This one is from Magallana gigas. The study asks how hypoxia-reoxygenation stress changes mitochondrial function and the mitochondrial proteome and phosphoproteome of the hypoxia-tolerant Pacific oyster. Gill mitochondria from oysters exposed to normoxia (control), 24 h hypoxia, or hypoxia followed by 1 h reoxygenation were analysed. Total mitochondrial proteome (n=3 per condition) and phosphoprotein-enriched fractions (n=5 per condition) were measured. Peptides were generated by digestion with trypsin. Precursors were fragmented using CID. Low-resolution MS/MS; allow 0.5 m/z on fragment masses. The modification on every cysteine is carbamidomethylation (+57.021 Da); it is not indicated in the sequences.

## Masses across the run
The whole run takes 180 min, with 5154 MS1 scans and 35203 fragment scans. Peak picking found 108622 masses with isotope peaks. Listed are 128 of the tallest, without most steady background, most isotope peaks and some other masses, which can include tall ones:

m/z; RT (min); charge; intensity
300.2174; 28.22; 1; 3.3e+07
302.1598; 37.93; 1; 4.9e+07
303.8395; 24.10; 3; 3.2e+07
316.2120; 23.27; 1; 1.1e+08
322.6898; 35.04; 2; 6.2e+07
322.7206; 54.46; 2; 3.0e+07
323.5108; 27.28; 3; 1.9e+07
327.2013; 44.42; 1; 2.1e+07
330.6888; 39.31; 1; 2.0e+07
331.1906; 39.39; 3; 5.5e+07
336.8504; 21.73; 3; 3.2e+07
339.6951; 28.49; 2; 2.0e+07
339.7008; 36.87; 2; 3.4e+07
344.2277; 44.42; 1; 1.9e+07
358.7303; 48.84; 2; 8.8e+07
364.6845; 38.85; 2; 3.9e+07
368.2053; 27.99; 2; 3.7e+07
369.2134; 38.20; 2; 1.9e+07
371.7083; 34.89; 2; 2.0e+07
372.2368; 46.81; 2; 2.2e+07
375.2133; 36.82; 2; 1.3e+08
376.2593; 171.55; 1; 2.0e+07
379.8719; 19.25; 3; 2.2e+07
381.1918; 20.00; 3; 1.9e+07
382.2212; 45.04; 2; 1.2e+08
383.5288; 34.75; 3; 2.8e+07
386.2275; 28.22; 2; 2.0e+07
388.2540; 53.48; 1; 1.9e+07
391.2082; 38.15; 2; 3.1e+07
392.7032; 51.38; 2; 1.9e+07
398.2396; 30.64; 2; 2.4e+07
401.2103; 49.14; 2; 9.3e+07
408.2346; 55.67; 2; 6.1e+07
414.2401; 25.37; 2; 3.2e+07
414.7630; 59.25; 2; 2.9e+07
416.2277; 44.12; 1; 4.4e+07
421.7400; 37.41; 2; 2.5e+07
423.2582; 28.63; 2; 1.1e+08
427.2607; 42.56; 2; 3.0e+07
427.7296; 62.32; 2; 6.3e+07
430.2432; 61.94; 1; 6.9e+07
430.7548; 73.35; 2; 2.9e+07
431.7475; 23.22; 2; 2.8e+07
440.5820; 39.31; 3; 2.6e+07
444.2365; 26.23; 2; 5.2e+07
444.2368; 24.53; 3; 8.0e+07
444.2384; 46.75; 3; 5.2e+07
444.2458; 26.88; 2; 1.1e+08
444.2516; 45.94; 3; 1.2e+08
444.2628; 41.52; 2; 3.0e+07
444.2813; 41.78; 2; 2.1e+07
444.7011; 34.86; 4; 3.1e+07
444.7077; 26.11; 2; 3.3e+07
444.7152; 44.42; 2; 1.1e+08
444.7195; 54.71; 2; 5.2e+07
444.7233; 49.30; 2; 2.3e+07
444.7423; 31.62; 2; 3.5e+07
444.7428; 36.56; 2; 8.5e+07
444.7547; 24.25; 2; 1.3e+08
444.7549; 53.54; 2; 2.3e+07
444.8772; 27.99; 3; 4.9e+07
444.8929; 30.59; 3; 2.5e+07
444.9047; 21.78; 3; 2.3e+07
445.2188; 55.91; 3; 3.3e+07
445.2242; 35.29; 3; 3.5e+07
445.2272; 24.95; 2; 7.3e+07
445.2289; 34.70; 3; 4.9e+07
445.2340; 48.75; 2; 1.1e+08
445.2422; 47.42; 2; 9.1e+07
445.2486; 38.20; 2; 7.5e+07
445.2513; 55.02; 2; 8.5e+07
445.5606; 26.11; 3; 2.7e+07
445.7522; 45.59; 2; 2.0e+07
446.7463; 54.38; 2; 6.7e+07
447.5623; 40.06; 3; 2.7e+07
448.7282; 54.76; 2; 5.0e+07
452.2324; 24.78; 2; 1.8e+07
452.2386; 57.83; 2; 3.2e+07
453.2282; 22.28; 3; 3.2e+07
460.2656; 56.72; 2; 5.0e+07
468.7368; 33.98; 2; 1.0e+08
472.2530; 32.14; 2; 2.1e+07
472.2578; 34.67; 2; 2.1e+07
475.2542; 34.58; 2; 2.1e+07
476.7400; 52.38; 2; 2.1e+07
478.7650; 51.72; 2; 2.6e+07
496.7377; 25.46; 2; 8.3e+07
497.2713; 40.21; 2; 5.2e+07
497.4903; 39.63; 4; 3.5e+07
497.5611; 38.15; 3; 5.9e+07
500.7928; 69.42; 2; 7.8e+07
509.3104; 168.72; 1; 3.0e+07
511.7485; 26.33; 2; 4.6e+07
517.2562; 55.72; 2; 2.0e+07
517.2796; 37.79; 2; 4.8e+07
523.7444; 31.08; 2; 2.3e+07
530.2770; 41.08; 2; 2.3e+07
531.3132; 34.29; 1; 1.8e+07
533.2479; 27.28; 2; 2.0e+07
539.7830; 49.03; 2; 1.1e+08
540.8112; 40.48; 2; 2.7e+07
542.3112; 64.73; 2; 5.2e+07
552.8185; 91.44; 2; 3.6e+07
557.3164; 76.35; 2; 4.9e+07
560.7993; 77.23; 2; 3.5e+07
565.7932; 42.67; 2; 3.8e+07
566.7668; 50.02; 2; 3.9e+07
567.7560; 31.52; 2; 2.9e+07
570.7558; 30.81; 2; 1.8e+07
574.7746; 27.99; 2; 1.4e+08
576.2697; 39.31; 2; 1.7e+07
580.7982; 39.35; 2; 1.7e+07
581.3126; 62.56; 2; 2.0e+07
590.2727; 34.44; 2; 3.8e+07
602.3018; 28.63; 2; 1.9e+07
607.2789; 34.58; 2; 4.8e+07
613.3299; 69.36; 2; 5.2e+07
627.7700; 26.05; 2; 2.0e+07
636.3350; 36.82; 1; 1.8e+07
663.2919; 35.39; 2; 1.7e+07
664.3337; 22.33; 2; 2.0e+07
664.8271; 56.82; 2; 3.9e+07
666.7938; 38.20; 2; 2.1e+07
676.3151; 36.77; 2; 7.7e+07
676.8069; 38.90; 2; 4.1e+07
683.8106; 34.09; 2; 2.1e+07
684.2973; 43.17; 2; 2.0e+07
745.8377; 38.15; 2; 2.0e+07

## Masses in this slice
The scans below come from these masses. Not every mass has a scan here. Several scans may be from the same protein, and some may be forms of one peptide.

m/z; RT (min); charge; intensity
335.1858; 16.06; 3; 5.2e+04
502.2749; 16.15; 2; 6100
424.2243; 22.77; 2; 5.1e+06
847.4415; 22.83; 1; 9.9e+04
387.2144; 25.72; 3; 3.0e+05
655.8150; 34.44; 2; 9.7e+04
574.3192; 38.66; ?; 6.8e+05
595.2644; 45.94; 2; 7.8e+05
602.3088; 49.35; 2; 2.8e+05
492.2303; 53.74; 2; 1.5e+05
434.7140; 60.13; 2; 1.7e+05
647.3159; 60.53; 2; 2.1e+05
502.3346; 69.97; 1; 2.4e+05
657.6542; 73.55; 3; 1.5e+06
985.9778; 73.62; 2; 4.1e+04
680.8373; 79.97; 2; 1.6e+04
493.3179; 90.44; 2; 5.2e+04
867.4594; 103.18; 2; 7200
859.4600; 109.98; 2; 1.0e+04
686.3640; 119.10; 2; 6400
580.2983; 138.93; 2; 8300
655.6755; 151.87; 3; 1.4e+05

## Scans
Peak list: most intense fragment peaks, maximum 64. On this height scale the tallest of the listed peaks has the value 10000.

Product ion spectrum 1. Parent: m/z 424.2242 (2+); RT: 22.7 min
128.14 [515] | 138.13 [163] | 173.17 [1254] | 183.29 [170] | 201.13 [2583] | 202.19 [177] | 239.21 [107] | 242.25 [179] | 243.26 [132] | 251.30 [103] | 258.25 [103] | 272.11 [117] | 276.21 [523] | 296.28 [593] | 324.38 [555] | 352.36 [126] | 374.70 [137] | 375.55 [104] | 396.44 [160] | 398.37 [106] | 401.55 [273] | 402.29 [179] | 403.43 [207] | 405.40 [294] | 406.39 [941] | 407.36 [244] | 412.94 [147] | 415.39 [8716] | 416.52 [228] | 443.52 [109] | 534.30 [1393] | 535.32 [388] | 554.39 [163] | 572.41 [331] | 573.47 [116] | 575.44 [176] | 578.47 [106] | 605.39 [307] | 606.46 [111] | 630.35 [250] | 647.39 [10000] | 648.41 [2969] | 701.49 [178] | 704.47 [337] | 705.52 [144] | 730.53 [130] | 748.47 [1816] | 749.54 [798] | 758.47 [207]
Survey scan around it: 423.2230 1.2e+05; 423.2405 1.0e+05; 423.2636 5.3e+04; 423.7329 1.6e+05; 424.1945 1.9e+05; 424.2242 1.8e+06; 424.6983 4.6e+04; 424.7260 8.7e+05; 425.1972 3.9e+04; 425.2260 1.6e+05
Fragment ions:
| m/z | ion |
|---|---|
| 276.21 | y2 +EK |
| 405.40 | y3 +E |
| 534.30 | y4 +E |
| 647.39 | y5 +L |
| 324.38 | y5(2+) |
| 748.47 | y6 +T |
| 201.13 | b2 +VT |
| 572.41 | b5 +LEE |
| 630.35 | y5-NH3 |
| 296.28 | b3-H2O |
| 173.17 | a2 |
| 415.39 | prec-H2O(2+) |
| 535.32 | y4 isotope |
| 573.47 | b5 isotope |
| 648.41 | y5 isotope |
| 749.54 | y6 isotope |
Proposed peptide: VTLEEEK
Assignment confidence: 99%

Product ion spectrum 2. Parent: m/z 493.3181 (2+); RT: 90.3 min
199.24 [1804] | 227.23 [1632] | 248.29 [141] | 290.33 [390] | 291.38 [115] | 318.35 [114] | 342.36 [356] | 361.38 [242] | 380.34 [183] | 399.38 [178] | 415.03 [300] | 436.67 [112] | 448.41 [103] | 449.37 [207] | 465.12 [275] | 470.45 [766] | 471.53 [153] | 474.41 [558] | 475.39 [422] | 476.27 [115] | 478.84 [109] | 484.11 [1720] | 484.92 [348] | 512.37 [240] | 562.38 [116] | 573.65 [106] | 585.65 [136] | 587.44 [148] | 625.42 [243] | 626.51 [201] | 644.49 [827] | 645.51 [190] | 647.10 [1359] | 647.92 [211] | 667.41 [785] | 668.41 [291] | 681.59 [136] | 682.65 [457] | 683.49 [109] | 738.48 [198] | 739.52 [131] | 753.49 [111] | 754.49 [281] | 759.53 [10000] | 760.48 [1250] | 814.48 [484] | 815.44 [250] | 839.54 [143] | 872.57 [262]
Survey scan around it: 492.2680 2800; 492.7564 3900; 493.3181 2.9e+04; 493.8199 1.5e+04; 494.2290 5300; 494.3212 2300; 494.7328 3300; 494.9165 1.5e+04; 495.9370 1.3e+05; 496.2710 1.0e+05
Fragment ions:
| m/z | ion |
|---|---|
| 361.38 | y3 +LTK |
| 474.41 | y4 +I |
| 644.49 | y6 +GI |
| 759.53 | y7 +D |
| 872.57 | y8 +I |
| 227.23 | b2 +LI |
| 342.36 | b3 +D |
| 512.37 | b5 +GI |
| 625.42 | b6 +I |
| 199.24 | a2 |
| 484.11 | prec-H2O(2+) |
| 645.51 | y6 isotope |
| 760.48 | y7 isotope |
Proposed peptide: LIDGIILTK
Assignment confidence: 99%

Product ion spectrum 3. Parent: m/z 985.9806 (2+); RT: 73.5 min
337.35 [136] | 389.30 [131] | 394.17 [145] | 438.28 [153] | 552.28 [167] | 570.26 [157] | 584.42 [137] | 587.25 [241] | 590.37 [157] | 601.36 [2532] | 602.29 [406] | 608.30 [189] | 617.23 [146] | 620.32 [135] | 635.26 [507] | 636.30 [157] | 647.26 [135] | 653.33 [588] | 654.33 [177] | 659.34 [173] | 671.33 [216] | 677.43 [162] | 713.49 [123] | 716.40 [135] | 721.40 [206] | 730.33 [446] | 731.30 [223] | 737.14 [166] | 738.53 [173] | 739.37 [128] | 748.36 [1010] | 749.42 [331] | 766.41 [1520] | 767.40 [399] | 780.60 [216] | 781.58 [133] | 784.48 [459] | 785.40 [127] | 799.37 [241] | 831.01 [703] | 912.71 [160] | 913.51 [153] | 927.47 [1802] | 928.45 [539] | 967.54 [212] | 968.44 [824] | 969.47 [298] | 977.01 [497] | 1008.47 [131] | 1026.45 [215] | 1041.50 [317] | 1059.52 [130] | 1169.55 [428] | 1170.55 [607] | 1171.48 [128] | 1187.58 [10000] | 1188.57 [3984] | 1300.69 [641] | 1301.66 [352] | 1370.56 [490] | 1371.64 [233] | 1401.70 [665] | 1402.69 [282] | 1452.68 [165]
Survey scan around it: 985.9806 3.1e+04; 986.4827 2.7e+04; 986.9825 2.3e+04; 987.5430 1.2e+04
Fragment ions:
| m/z | ion |
|---|---|
| 389.30 | y3 +NKK |
| 601.36 | y5 +PD |
| 716.40 | y6 +D |
| 927.47 | y8 +PN |
| 1187.58 | y10 +PY |
| 1300.69 | y11 +I |
| 1401.70 | y12 +T |
| 780.60 | y14(2+) +SA |
| 831.01 | y15(2+) +T |
| 671.33 | b6 |
| 784.48 | b7 +I |
| 1370.56 | b12 |
| 1169.55 | y10-H2O |
| 1170.55 | y10-NH3 |
| 653.33 | b6-H2O |
| 766.41 | b7-H2O |
| 1026.45 | b9-H2O |
| 977.01 | prec-H2O(2+) |
| 602.29 | y5 isotope |
| 654.33 | b6-H2O isotope |
| 785.40 | b7 isotope |
| 928.45 | y8 isotope |
| 1171.48 | y10-NH3 isotope |
| 1188.57 | y10 isotope |
| 1301.66 | y11 isotope |
| 1371.64 | b12 isotope |
| 1402.69 | y12 isotope |
Proposed peptide: FYTSATIPYPNDPDNKK
Assignment confidence: 99%

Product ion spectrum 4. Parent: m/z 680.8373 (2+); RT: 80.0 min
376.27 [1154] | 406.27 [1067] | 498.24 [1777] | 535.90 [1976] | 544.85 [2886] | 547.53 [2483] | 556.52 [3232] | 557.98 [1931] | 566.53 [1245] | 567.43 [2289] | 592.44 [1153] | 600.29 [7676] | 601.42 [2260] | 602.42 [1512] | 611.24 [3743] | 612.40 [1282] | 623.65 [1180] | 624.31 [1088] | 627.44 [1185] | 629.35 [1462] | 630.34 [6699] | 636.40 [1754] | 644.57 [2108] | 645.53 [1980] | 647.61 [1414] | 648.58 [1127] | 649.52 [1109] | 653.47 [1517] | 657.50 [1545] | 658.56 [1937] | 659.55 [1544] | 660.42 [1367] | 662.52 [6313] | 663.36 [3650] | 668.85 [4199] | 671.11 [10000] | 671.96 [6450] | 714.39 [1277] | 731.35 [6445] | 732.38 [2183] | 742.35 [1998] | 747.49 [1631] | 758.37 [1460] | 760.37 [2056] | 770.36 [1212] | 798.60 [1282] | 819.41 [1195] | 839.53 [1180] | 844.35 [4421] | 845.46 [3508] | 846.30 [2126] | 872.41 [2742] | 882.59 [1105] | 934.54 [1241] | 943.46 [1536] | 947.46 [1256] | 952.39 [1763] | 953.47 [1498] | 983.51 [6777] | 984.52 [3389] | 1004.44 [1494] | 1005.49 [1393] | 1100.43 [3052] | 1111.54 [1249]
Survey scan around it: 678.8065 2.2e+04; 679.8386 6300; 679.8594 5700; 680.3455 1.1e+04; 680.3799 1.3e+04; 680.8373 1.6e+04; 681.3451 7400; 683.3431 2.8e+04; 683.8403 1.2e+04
Fragment ions:
| m/z | ion |
|---|---|
| 630.34 | y6 |
| 758.37 | y7 +Q |
| 872.41 | y8 +N |
| 1100.43 | y10 +DL |
| 624.31 | y11(2+) +F |
| 376.27 | b3 +IFD |
| 731.35 | b6 +LNQ |
| 714.39 | b6-NH3 |
| 732.38 | b6 isotope |
Proposed peptide: IFDLNQPEADAK
Assignment confidence: 95%

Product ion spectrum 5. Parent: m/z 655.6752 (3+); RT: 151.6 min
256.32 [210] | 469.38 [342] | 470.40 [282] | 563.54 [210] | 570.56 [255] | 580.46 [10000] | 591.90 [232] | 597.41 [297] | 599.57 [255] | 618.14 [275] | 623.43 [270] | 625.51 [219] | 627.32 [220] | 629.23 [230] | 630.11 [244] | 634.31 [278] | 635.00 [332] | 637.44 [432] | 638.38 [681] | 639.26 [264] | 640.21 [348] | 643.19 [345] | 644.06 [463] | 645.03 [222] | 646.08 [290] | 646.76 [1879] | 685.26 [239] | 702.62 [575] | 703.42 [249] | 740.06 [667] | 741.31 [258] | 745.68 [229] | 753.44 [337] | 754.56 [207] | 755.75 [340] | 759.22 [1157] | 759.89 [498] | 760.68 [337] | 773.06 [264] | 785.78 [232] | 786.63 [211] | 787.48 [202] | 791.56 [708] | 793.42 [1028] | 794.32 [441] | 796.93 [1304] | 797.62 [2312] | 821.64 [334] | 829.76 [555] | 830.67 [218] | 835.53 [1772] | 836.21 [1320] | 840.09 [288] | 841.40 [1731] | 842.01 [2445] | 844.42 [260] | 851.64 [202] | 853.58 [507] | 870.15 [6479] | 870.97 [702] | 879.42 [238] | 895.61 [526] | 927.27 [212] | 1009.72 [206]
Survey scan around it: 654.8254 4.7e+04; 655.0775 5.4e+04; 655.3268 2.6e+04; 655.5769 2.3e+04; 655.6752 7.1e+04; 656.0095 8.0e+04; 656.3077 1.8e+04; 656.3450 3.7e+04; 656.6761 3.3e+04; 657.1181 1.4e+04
Fragment ions: none made
Proposed peptide: unassigned

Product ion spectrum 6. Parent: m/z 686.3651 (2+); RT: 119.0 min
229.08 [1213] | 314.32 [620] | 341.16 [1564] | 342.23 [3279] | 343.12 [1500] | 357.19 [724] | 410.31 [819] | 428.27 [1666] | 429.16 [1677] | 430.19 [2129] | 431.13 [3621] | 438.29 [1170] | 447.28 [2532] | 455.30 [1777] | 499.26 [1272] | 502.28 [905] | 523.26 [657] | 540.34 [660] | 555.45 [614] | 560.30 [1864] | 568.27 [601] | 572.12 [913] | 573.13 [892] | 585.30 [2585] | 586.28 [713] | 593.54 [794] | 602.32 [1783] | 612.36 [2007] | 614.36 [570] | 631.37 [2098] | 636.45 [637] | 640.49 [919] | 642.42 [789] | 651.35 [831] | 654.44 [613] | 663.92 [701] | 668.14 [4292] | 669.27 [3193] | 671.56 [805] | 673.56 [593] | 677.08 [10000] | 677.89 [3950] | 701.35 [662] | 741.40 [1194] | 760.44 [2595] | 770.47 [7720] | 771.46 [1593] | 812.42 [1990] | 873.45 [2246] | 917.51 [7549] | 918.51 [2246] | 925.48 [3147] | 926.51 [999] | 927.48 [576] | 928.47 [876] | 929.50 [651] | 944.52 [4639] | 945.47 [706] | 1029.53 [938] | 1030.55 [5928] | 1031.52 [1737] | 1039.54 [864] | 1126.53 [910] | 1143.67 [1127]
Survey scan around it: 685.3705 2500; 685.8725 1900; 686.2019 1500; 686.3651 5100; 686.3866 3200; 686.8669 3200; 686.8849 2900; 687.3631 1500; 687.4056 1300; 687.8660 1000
Fragment ions:
| m/z | ion |
|---|---|
| 447.28 | y4 |
| 560.30 | y5 +I |
| 631.37 | y6 +A |
| 760.44 | y7 +E |
| 873.45 | y8 +L |
| 944.52 | y9 +A |
| 593.54 | y12(2+) +AGI |
| 428.27 | b5 |
| 499.26 | b6 +A |
| 612.36 | b7 +L |
| 741.40 | b8 +E |
| 812.42 | b9 +A |
| 925.48 | b10 +I |
| 1039.54 | b11 +N |
| 1126.53 | b12 +S |
| 229.08 | y2-NH3 |
| 430.19 | y4-NH3 |
| 614.36 | y6-NH3 |
| 410.31 | b5-H2O |
| 677.08 | prec-H2O(2+) |
| 945.47 | y9 isotope |
Proposed peptide: DAAGIALEAINSAR
Assignment confidence: 99%

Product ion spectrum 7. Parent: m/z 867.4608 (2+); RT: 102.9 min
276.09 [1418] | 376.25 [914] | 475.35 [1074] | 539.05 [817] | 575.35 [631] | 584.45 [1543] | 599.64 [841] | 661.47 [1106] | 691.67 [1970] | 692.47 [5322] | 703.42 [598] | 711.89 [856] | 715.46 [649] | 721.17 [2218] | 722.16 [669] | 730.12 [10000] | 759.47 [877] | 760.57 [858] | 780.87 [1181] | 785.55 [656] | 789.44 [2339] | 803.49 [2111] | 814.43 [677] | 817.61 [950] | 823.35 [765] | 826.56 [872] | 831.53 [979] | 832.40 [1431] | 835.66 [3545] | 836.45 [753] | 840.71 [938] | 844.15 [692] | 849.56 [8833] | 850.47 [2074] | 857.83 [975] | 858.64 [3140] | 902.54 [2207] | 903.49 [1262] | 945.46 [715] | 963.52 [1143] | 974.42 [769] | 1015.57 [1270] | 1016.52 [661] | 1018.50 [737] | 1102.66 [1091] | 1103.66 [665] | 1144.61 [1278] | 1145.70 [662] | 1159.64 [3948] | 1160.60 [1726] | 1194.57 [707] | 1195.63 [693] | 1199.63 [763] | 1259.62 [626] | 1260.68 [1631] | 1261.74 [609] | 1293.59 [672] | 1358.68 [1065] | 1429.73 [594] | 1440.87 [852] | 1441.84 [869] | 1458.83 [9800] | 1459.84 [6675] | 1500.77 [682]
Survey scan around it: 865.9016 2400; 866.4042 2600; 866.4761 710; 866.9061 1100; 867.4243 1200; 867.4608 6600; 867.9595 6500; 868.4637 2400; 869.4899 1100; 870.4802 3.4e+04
Fragment ions:
| m/z | ion |
|---|---|
| 376.25 | y4 |
| 475.35 | y5 +V |
| 661.47 | y7 +SV |
| 789.44 | y8 +Q |
| 902.54 | y9 +I |
| 1015.57 | y10 +L |
| 1102.66 | y11 +S |
| 1159.64 | y12 +G |
| 1260.68 | y13 +T |
| 1458.83 | y15 +PT |
| 730.12 | y15(2+) |
| 276.09 | b2 +M(+15.99)Q |
| 575.35 | b5 +PTT |
| 832.40 | b8 +GSL |
| 945.46 | b9 +I |
| 1160.60 | b11 +QS |
| 1259.62 | b12 +V |
| 1358.68 | b13 +V |
| 1429.73 | b14 +A |
| 1500.77 | b15 +A |
| 1440.87 | y15-H2O |
| 1441.84 | y15-NH3 |
| 814.43 | b8-H2O |
| 858.64 | prec-H2O(2+) |
| 903.49 | y9 isotope |
| 1016.52 | y10 isotope |
| 1103.66 | y11 isotope |
| 1261.74 | y13 isotope |
| 1459.84 | y15 isotope |
Proposed peptide: M(+15.99)QPTTGSLIQSVVAASK
Assignment confidence: 99%

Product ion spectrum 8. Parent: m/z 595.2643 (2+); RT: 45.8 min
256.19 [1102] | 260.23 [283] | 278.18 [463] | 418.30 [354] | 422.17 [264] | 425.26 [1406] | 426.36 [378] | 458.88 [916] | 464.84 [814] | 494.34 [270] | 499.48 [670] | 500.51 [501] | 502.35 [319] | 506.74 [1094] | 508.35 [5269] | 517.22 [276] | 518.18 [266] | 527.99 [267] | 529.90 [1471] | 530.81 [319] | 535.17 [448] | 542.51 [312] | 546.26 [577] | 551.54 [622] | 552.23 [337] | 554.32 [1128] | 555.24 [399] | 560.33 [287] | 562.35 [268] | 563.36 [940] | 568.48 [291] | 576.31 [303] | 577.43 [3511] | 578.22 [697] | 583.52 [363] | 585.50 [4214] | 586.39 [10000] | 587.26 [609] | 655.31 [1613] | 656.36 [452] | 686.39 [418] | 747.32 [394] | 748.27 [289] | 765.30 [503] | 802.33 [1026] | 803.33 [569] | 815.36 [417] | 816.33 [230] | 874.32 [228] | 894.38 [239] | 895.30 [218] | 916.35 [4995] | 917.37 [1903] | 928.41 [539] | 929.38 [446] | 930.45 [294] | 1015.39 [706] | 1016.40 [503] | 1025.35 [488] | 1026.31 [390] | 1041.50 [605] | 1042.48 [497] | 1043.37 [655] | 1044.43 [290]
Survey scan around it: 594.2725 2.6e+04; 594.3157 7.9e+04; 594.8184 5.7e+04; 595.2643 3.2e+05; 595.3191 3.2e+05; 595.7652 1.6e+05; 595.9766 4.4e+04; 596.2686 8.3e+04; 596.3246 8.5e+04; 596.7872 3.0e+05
Fragment ions:
| m/z | ion |
|---|---|
| 278.18 | y2 +MK |
| 425.26 | y3 +F |
| 554.32 | y4 +E |
| 655.31 | y5 +T |
| 802.33 | y6 +M(+15.99) |
| 916.35 | y7 +N |
| 458.88 | y7(2+) |
| 508.35 | y8(2+) +V |
| 535.17 | b5 |
| 765.30 | b7 +TE |
| 1043.37 | b9 +FM |
| 256.19 | b3-H2O |
| 517.22 | b5-H2O |
| 747.32 | b7-H2O |
| 894.38 | b8-H2O |
| 1025.35 | b9-H2O |
| 586.39 | prec-H2O(2+) |
| 426.36 | y3 isotope |
| 555.24 | y4 isotope |
| 656.36 | y5 isotope |
| 803.33 | y6 isotope |
| 917.37 | y7 isotope |
| 1044.43 | b9 isotope |
Proposed peptide: SSVNM(+15.99)TEFMK
Assignment confidence: 99%

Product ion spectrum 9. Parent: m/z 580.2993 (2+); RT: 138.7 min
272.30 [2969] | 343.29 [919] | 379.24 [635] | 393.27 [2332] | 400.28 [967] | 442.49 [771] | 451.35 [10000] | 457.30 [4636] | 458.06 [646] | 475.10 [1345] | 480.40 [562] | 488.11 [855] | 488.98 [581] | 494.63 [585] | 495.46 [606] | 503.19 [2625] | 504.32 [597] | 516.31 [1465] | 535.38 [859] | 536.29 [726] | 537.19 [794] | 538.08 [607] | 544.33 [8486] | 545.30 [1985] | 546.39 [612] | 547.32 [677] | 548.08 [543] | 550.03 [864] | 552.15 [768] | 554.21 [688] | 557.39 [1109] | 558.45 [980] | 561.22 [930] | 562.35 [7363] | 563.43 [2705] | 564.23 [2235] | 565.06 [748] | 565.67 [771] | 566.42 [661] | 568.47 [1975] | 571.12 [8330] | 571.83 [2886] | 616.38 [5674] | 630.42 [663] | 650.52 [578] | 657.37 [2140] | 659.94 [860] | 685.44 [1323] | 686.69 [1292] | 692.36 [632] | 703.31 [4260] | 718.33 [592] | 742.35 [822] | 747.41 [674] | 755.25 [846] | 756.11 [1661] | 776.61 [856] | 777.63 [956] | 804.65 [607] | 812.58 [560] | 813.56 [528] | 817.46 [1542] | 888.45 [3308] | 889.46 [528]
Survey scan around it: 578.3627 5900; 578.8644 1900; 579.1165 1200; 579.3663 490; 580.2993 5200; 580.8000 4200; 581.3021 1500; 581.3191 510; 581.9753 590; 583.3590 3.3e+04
Fragment ions:
| m/z | ion |
|---|---|
| 272.30 | y2 +PR |
| 343.29 | y3 +A |
| 400.28 | y4 +G |
| 457.30 | y5 +G |
| 544.33 | y6 +S |
| 657.37 | y7 +L |
| 451.35 | y9(2+) +PF |
| 503.19 | b4 |
| 616.38 | b5 +L |
| 703.31 | b6 +S |
| 817.46 | b8 +GG |
| 888.45 | b9 +A |
| 685.44 | b6-H2O |
| 742.35 | b7-H2O |
| 571.12 | prec-H2O(2+) |
| 504.32 | b4 isotope |
| 545.30 | y6 isotope |
| 889.46 | b9 isotope |
Proposed peptide: (-17.03)-QFPFLSGGAPR
Assignment confidence: 99%

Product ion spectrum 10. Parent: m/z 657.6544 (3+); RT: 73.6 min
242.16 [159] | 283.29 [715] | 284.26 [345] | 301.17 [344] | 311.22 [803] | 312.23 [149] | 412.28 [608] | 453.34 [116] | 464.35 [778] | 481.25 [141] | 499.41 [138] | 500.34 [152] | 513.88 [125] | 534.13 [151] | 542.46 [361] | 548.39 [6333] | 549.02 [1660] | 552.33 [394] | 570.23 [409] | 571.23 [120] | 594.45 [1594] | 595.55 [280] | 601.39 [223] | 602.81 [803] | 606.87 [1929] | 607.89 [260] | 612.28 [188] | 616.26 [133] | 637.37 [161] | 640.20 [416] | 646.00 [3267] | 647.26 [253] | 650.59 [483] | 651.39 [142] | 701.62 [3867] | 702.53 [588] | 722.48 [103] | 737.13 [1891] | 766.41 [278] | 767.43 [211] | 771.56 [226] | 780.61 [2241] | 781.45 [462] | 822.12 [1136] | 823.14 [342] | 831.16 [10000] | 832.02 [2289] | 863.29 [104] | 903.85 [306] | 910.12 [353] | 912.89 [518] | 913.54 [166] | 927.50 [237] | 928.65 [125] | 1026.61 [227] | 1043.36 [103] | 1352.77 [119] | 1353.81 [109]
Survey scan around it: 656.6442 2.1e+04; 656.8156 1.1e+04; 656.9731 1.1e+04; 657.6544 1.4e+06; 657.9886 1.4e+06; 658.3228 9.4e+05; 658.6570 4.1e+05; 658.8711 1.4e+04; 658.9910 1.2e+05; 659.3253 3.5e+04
Same neutral mass as scan 3, at another charge and at about the same time. Recurring here: that scan's y5, y8, y14(2+) and y15(2+).
Fragment ions:
| m/z | ion |
|---|---|
| 601.39 | y5 |
| 301.17 | y5(2+) |
| 927.50 | y8 +PND |
| 464.35 | y8(2+) |
| 594.45 | y10(2+) +PY |
| 701.62 | y12(2+) +TI |
| 737.13 | y13(2+) +A |
| 780.61 | y14(2+) +S |
| 831.16 | y15(2+) +T |
| 311.22 | b2 +FY |
| 412.28 | b3 +T |
| 570.23 | b5 +SA |
| 771.56 | y14-H2O(2+) |
| 822.12 | y15-H2O(2+) |
| 548.39 | y15-H2O(3+) |
| 602.81 | y16-H2O(3+) |
| 552.33 | b5-H2O |
| 766.41 | b7-H2O |
| 1026.61 | b9-H2O |
| 283.29 | a2 |
| 571.23 | b5 isotope |
| 928.65 | y8 isotope |
Proposed peptide: FYTSATIPYPNDPDNKK
Assignment confidence: 99%

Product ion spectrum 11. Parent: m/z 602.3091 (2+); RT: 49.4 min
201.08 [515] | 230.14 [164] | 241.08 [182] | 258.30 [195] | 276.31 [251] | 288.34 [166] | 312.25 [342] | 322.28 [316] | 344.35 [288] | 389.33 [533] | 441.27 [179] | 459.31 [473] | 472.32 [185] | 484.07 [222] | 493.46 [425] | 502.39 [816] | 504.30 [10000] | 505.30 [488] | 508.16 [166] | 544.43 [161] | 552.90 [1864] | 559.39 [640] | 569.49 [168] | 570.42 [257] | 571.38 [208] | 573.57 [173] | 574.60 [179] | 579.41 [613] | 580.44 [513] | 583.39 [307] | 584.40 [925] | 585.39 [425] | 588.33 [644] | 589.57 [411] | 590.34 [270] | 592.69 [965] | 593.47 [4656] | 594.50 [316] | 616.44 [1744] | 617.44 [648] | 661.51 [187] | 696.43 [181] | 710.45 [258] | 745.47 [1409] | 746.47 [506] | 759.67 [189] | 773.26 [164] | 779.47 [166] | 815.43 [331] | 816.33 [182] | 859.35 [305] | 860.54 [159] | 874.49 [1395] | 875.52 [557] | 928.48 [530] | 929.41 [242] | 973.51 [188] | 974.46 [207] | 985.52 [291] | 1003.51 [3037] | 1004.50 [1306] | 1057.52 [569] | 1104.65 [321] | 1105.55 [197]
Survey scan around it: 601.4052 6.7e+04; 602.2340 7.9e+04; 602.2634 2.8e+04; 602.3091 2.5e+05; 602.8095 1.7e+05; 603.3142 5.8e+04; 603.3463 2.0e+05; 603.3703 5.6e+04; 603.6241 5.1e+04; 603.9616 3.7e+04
Fragment ions:
| m/z | ion |
|---|---|
| 276.31 | y2 +EK |
| 389.33 | y3 +L |
| 502.39 | y4 +L |
| 559.39 | y5 +G |
| 616.44 | y6 +G |
| 745.47 | y7 +E |
| 874.49 | y8 +E |
| 1003.51 | y9 +E |
| 1104.65 | y10 +T |
| 552.90 | y10(2+) |
| 201.08 | b2 +VT |
| 459.31 | b4 +EE |
| 588.33 | b5 +E |
| 815.43 | b8 +GGL |
| 928.48 | b9 +L |
| 1057.52 | b10 +E |
| 985.52 | y9-H2O |
| 312.25 | b3-H2O |
| 441.27 | b4-H2O |
| 570.42 | b5-H2O |
| 593.47 | prec-H2O(2+) |
| 617.44 | y6 isotope |
| 746.47 | y7 isotope |
| 816.33 | b8 isotope |
| 875.52 | y8 isotope |
| 929.41 | b9 isotope |
| 1004.50 | y9 isotope |
| 1105.55 | y10 isotope |
Proposed peptide: VTEEEGGLLEK
Assignment confidence: 99%

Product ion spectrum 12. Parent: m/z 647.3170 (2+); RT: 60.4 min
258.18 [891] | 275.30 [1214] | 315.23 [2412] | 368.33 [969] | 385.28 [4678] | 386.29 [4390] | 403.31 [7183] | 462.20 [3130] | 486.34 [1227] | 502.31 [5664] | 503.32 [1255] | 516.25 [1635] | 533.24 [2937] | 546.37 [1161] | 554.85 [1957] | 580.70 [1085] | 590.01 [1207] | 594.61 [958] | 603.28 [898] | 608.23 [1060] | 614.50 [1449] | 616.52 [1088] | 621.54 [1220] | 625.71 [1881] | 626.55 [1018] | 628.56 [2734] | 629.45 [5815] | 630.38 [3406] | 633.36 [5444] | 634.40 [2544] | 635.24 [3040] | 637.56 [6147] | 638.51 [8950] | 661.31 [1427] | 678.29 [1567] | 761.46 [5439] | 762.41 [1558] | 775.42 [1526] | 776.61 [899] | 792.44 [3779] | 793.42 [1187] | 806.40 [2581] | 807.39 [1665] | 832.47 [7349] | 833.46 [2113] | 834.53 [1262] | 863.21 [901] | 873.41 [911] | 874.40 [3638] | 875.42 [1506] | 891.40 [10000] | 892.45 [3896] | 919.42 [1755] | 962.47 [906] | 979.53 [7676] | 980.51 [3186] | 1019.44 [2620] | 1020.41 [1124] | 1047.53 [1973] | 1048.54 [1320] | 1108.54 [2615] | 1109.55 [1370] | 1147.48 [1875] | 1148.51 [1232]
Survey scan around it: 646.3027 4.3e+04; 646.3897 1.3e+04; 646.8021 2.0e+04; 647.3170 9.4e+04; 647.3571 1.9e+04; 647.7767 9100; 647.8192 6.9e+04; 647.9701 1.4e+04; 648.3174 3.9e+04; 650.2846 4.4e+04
Fragment ions:
| m/z | ion |
|---|---|
| 275.30 | y2 +QK |
| 403.31 | y3 +Q |
| 502.31 | y4 +V |
| 633.36 | y5 +M |
| 761.46 | y6 +Q |
| 832.47 | y7 +A |
| 979.53 | y8 +F |
| 1108.54 | y9 +E |
| 554.85 | y9(2+) |
| 315.23 | b3 +NAE |
| 462.20 | b4 +F |
| 533.24 | b5 +A |
| 661.31 | b6 +Q |
| 792.44 | b7 +M |
| 891.40 | b8 +V |
| 1019.44 | b9 +Q |
| 1147.48 | b10 +Q |
| 258.18 | y2-NH3 |
| 385.28 | y3-H2O |
| 962.47 | y8-NH3 |
| 516.25 | b5-NH3 |
| 775.42 | b7-NH3 |
| 873.41 | b8-H2O |
| 874.40 | b8-NH3 |
| 638.51 | prec-H2O(2+) |
| 503.32 | y4 isotope |
| 634.40 | y5 isotope |
| 762.41 | y6 isotope |
| 776.61 | b7-NH3 isotope |
| 793.42 | b7 isotope |
| 833.46 | y7 isotope |
| 875.42 | b8-NH3 isotope |
| 892.45 | b8 isotope |
| 980.51 | y8 isotope |
| 1020.41 | b9 isotope |
| 1109.55 | y9 isotope |
| 1148.51 | b10 isotope |
Proposed peptide: NAEFAQMVQQK
Assignment confidence: 99%

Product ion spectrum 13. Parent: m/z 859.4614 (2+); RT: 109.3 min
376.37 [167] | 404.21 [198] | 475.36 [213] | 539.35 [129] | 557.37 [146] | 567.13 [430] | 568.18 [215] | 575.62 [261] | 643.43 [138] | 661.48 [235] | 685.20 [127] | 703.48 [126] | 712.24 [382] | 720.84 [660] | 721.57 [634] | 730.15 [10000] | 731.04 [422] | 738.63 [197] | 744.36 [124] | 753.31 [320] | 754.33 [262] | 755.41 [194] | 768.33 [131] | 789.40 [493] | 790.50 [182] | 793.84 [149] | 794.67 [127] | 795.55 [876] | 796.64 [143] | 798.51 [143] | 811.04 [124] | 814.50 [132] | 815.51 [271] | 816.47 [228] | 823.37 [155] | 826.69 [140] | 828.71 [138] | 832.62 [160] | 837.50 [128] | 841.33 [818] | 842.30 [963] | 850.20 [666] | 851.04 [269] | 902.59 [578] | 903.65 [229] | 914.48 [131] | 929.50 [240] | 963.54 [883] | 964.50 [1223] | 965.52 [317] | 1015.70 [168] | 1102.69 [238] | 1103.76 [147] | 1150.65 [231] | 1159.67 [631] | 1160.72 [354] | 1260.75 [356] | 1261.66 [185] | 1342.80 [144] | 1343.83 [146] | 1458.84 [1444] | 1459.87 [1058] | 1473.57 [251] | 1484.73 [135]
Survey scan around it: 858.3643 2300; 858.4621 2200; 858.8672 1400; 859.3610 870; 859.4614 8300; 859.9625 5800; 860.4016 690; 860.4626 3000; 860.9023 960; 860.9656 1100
Relative to scan 7, this peptide measures about 16.00 Da lighter. Recurring here: that scan's y7, y8, y9, y11, y12, y13, y15 and y15(2+). Moved by the same mass: that scan's b9 to 929.50.
Fragment ions:
| m/z | ion |
|---|---|
| 475.36 | y5 |
| 661.48 | y7 +SV |
| 789.40 | y8 +Q |
| 902.59 | y9 +I |
| 1102.69 | y11 +SL |
| 1159.67 | y12 +G |
| 1260.75 | y13 +T |
| 1458.84 | y15 +PT |
| 730.15 | y15(2+) |
| 929.50 | b9 |
| 790.50 | y8 isotope |
| 903.65 | y9 isotope |
| 1103.76 | y11 isotope |
| 1160.72 | y12 isotope |
| 1261.66 | y13 isotope |
| 1459.87 | y15 isotope |
Proposed peptide: MQPTTGSLIQSVVAASK
Assignment confidence: 99%

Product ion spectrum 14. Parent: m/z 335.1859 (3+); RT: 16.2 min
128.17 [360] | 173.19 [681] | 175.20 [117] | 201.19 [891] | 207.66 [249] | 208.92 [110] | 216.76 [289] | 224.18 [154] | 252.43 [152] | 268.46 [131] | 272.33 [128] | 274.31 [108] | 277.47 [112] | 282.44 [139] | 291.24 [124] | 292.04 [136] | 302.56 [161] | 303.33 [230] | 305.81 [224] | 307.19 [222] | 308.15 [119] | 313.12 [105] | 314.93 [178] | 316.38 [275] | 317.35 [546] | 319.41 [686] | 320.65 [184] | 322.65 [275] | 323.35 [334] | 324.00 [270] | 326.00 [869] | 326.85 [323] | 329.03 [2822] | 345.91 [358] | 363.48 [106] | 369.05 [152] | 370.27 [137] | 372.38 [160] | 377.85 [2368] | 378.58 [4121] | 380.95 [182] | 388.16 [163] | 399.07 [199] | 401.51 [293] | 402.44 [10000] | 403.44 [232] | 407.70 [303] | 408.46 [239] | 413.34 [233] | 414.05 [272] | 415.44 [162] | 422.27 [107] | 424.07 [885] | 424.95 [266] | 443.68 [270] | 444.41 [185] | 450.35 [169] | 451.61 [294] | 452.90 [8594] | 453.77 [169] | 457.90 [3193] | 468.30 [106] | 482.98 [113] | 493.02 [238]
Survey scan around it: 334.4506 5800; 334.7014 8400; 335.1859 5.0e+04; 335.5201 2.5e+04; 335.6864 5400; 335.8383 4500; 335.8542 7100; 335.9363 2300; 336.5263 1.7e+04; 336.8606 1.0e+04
Fragment ions:
| m/z | ion |
|---|---|
| 303.33 | y2 +KR |
| 402.44 | y6(2+) |
| 452.90 | y7(2+) +T |
| 201.19 | b2 +VT |
| 173.19 | a2 |
Proposed peptide: VTLEEEKR
Assignment confidence: 90%

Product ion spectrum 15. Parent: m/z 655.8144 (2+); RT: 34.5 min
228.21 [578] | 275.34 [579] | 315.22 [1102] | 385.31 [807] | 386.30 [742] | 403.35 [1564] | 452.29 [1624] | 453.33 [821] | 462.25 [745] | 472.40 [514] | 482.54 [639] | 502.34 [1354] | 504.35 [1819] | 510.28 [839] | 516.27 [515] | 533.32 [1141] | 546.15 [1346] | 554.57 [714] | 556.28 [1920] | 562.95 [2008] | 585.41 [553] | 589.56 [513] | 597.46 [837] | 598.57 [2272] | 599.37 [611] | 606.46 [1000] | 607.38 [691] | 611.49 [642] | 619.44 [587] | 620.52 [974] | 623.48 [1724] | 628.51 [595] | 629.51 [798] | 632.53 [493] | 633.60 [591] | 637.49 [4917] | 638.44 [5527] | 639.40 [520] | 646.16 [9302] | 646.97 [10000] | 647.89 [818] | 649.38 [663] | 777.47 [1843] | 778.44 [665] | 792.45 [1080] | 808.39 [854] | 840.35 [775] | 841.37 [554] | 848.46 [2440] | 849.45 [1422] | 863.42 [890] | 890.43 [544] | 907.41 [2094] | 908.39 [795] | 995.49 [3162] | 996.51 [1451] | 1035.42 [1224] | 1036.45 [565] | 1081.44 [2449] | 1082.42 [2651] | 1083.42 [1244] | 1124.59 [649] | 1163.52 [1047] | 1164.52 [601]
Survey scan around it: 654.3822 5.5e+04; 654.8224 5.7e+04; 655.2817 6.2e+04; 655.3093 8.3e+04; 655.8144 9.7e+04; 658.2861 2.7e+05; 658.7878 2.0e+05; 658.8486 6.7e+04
Fragment ions:
| m/z | ion |
|---|---|
| 275.34 | y2 +QK |
| 403.35 | y3 +Q |
| 502.34 | y4 +V |
| 649.38 | y5 +M(+15.99) |
| 777.47 | y6 +Q |
| 848.46 | y7 +A |
| 995.49 | y8 +F |
| 1124.59 | y9 +E |
| 562.95 | y9(2+) |
| 598.57 | y10(2+) +A |
| 315.22 | b3 +NAE |
| 462.25 | b4 +F |
| 533.32 | b5 +A |
| 808.39 | b7 +QM(+15.99) |
| 907.41 | b8 +V |
| 1035.42 | b9 +Q |
| 1163.52 | b10 +Q |
| 385.31 | y3-H2O |
| 516.27 | b5-NH3 |
| 890.43 | b8-NH3 |
| 646.16 | prec-H2O(2+) |
| 778.44 | y6 isotope |
| 849.45 | y7 isotope |
| 908.39 | b8 isotope |
| 996.51 | y8 isotope |
| 1036.45 | b9 isotope |
| 1164.52 | b10 isotope |
Proposed peptide: NAEFAQM(+15.99)VQQK via the M+1 peak
Assignment confidence: 99%

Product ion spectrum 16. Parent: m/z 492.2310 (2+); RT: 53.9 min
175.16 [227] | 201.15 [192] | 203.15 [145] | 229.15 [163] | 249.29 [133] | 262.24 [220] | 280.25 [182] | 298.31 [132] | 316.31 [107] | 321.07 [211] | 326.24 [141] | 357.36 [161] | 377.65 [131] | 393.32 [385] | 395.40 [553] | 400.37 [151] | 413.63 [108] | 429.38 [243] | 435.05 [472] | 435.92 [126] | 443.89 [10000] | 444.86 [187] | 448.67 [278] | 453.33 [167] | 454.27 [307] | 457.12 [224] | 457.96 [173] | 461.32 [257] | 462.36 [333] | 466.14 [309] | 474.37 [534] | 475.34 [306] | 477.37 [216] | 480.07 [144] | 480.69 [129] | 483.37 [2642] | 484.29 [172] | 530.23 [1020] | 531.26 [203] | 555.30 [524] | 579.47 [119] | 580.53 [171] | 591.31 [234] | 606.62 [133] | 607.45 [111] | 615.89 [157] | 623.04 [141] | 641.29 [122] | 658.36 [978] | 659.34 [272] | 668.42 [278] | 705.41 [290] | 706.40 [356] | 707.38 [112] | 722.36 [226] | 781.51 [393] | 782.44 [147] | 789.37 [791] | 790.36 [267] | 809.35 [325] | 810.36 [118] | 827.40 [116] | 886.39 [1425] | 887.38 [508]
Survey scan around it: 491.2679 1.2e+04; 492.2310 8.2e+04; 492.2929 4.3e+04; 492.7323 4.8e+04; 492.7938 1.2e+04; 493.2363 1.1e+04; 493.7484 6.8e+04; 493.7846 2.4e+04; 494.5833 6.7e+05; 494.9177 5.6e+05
Fragment ions:
| m/z | ion |
|---|---|
| 175.16 | y1 +R |
| 262.24 | y2 +S |
| 393.32 | y3 +M |
| 530.23 | y4 +H |
| 658.36 | y5 +Q |
| 789.37 | y6 +M |
| 886.39 | y7 +P |
| 443.89 | y7(2+) |
| 454.27 | b4 |
| 591.31 | b5 +H |
| 722.36 | b6 +M |
| 809.35 | b7 +S |
| 483.37 | prec-H2O(2+) |
| 531.26 | y4 isotope |
| 659.34 | y5 isotope |
| 790.36 | y6 isotope |
| 810.36 | b7 isotope |
| 887.38 | y7 isotope |
Proposed peptide: PPMQHMSR
Assignment confidence: 99%

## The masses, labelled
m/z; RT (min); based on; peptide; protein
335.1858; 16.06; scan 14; VTLEEEKR; ATP synthase subunit d, mitochondrial (A0A8W8MI88)
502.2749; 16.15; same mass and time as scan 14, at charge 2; VTLEEEKR; ATP synthase subunit d, mitochondrial (A0A8W8MI88)
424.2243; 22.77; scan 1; VTLEEEK; ATP synthase subunit d, mitochondrial (A0A8W8MI88)
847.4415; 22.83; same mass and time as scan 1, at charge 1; VTLEEEK; ATP synthase subunit d, mitochondrial (A0A8W8MI88)
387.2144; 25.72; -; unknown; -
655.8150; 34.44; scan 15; NAEFAQM(+15.99)VQQK via the M+1 peak; Syntaxin-binding protein 1 (A0A8W8LH53)
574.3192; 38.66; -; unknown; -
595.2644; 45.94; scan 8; SSVNM(+15.99)TEFMK; ATP synthase subunit d, mitochondrial (A0A8W8MI88)
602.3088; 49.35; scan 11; VTEEEGGLLEK; non-specific serine/threonine protein kinase (A0A8W8I6P8)
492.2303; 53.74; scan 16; PPMQHMSR; ATP synthase subunit d, mitochondrial (A0A8W8MI88)
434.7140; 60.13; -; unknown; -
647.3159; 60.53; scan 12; NAEFAQMVQQK; Syntaxin-binding protein 1 (A0A8W8LH53)
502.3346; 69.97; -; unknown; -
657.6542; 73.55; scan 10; FYTSATIPYPNDPDNKK; ATP synthase subunit d, mitochondrial (A0A8W8MI88)
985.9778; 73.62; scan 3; FYTSATIPYPNDPDNKK; ATP synthase subunit d, mitochondrial (A0A8W8MI88)
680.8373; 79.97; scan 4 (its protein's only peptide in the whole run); IFDLNQPEADAK; Serine-threonine kinase receptor-associated protein (K1QAG0) (rests on one peptide)
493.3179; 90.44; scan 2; LIDGIILTK; SRP54-type proteins GTP-binding domain-containing protein (A0A8W8LK10)
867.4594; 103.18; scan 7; M(+15.99)QPTTGSLIQSVVAASK; Phosphoglycolate phosphatase (K1PLM9)
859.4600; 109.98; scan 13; MQPTTGSLIQSVVAASK; Phosphoglycolate phosphatase (K1PLM9)
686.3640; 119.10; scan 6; DAAGIALEAINSAR; SRP54-type proteins GTP-binding domain-containing protein (A0A8W8LK10)
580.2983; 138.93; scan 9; (-17.03)-QFPFLSGGAPR; Syntaxin-binding protein 1 (A0A8W8LH53)
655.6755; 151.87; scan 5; unknown; -

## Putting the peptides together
- Scans 1, 3, 8, 10, 14 and 16: 5 peptides of ATP synthase subunit d, mitochondrial (A0A8W8MI88, Magallana gigas). These scans cover residues 15-24, 79-95, 112-119 and 150-157 of its 245 residues.
- Scans 2 and 6: 2 peptides of SRP54-type proteins GTP-binding domain-containing protein (A0A8W8LK10, Magallana gigas). These scans cover residues 503-516 and 587-595 of its 644 residues.
- Scans 9, 12 and 15: 2 peptides of Syntaxin-binding protein 1 (A0A8W8LH53, Magallana gigas). These scans cover residues 195-205 and 520-530 of its 616 residues.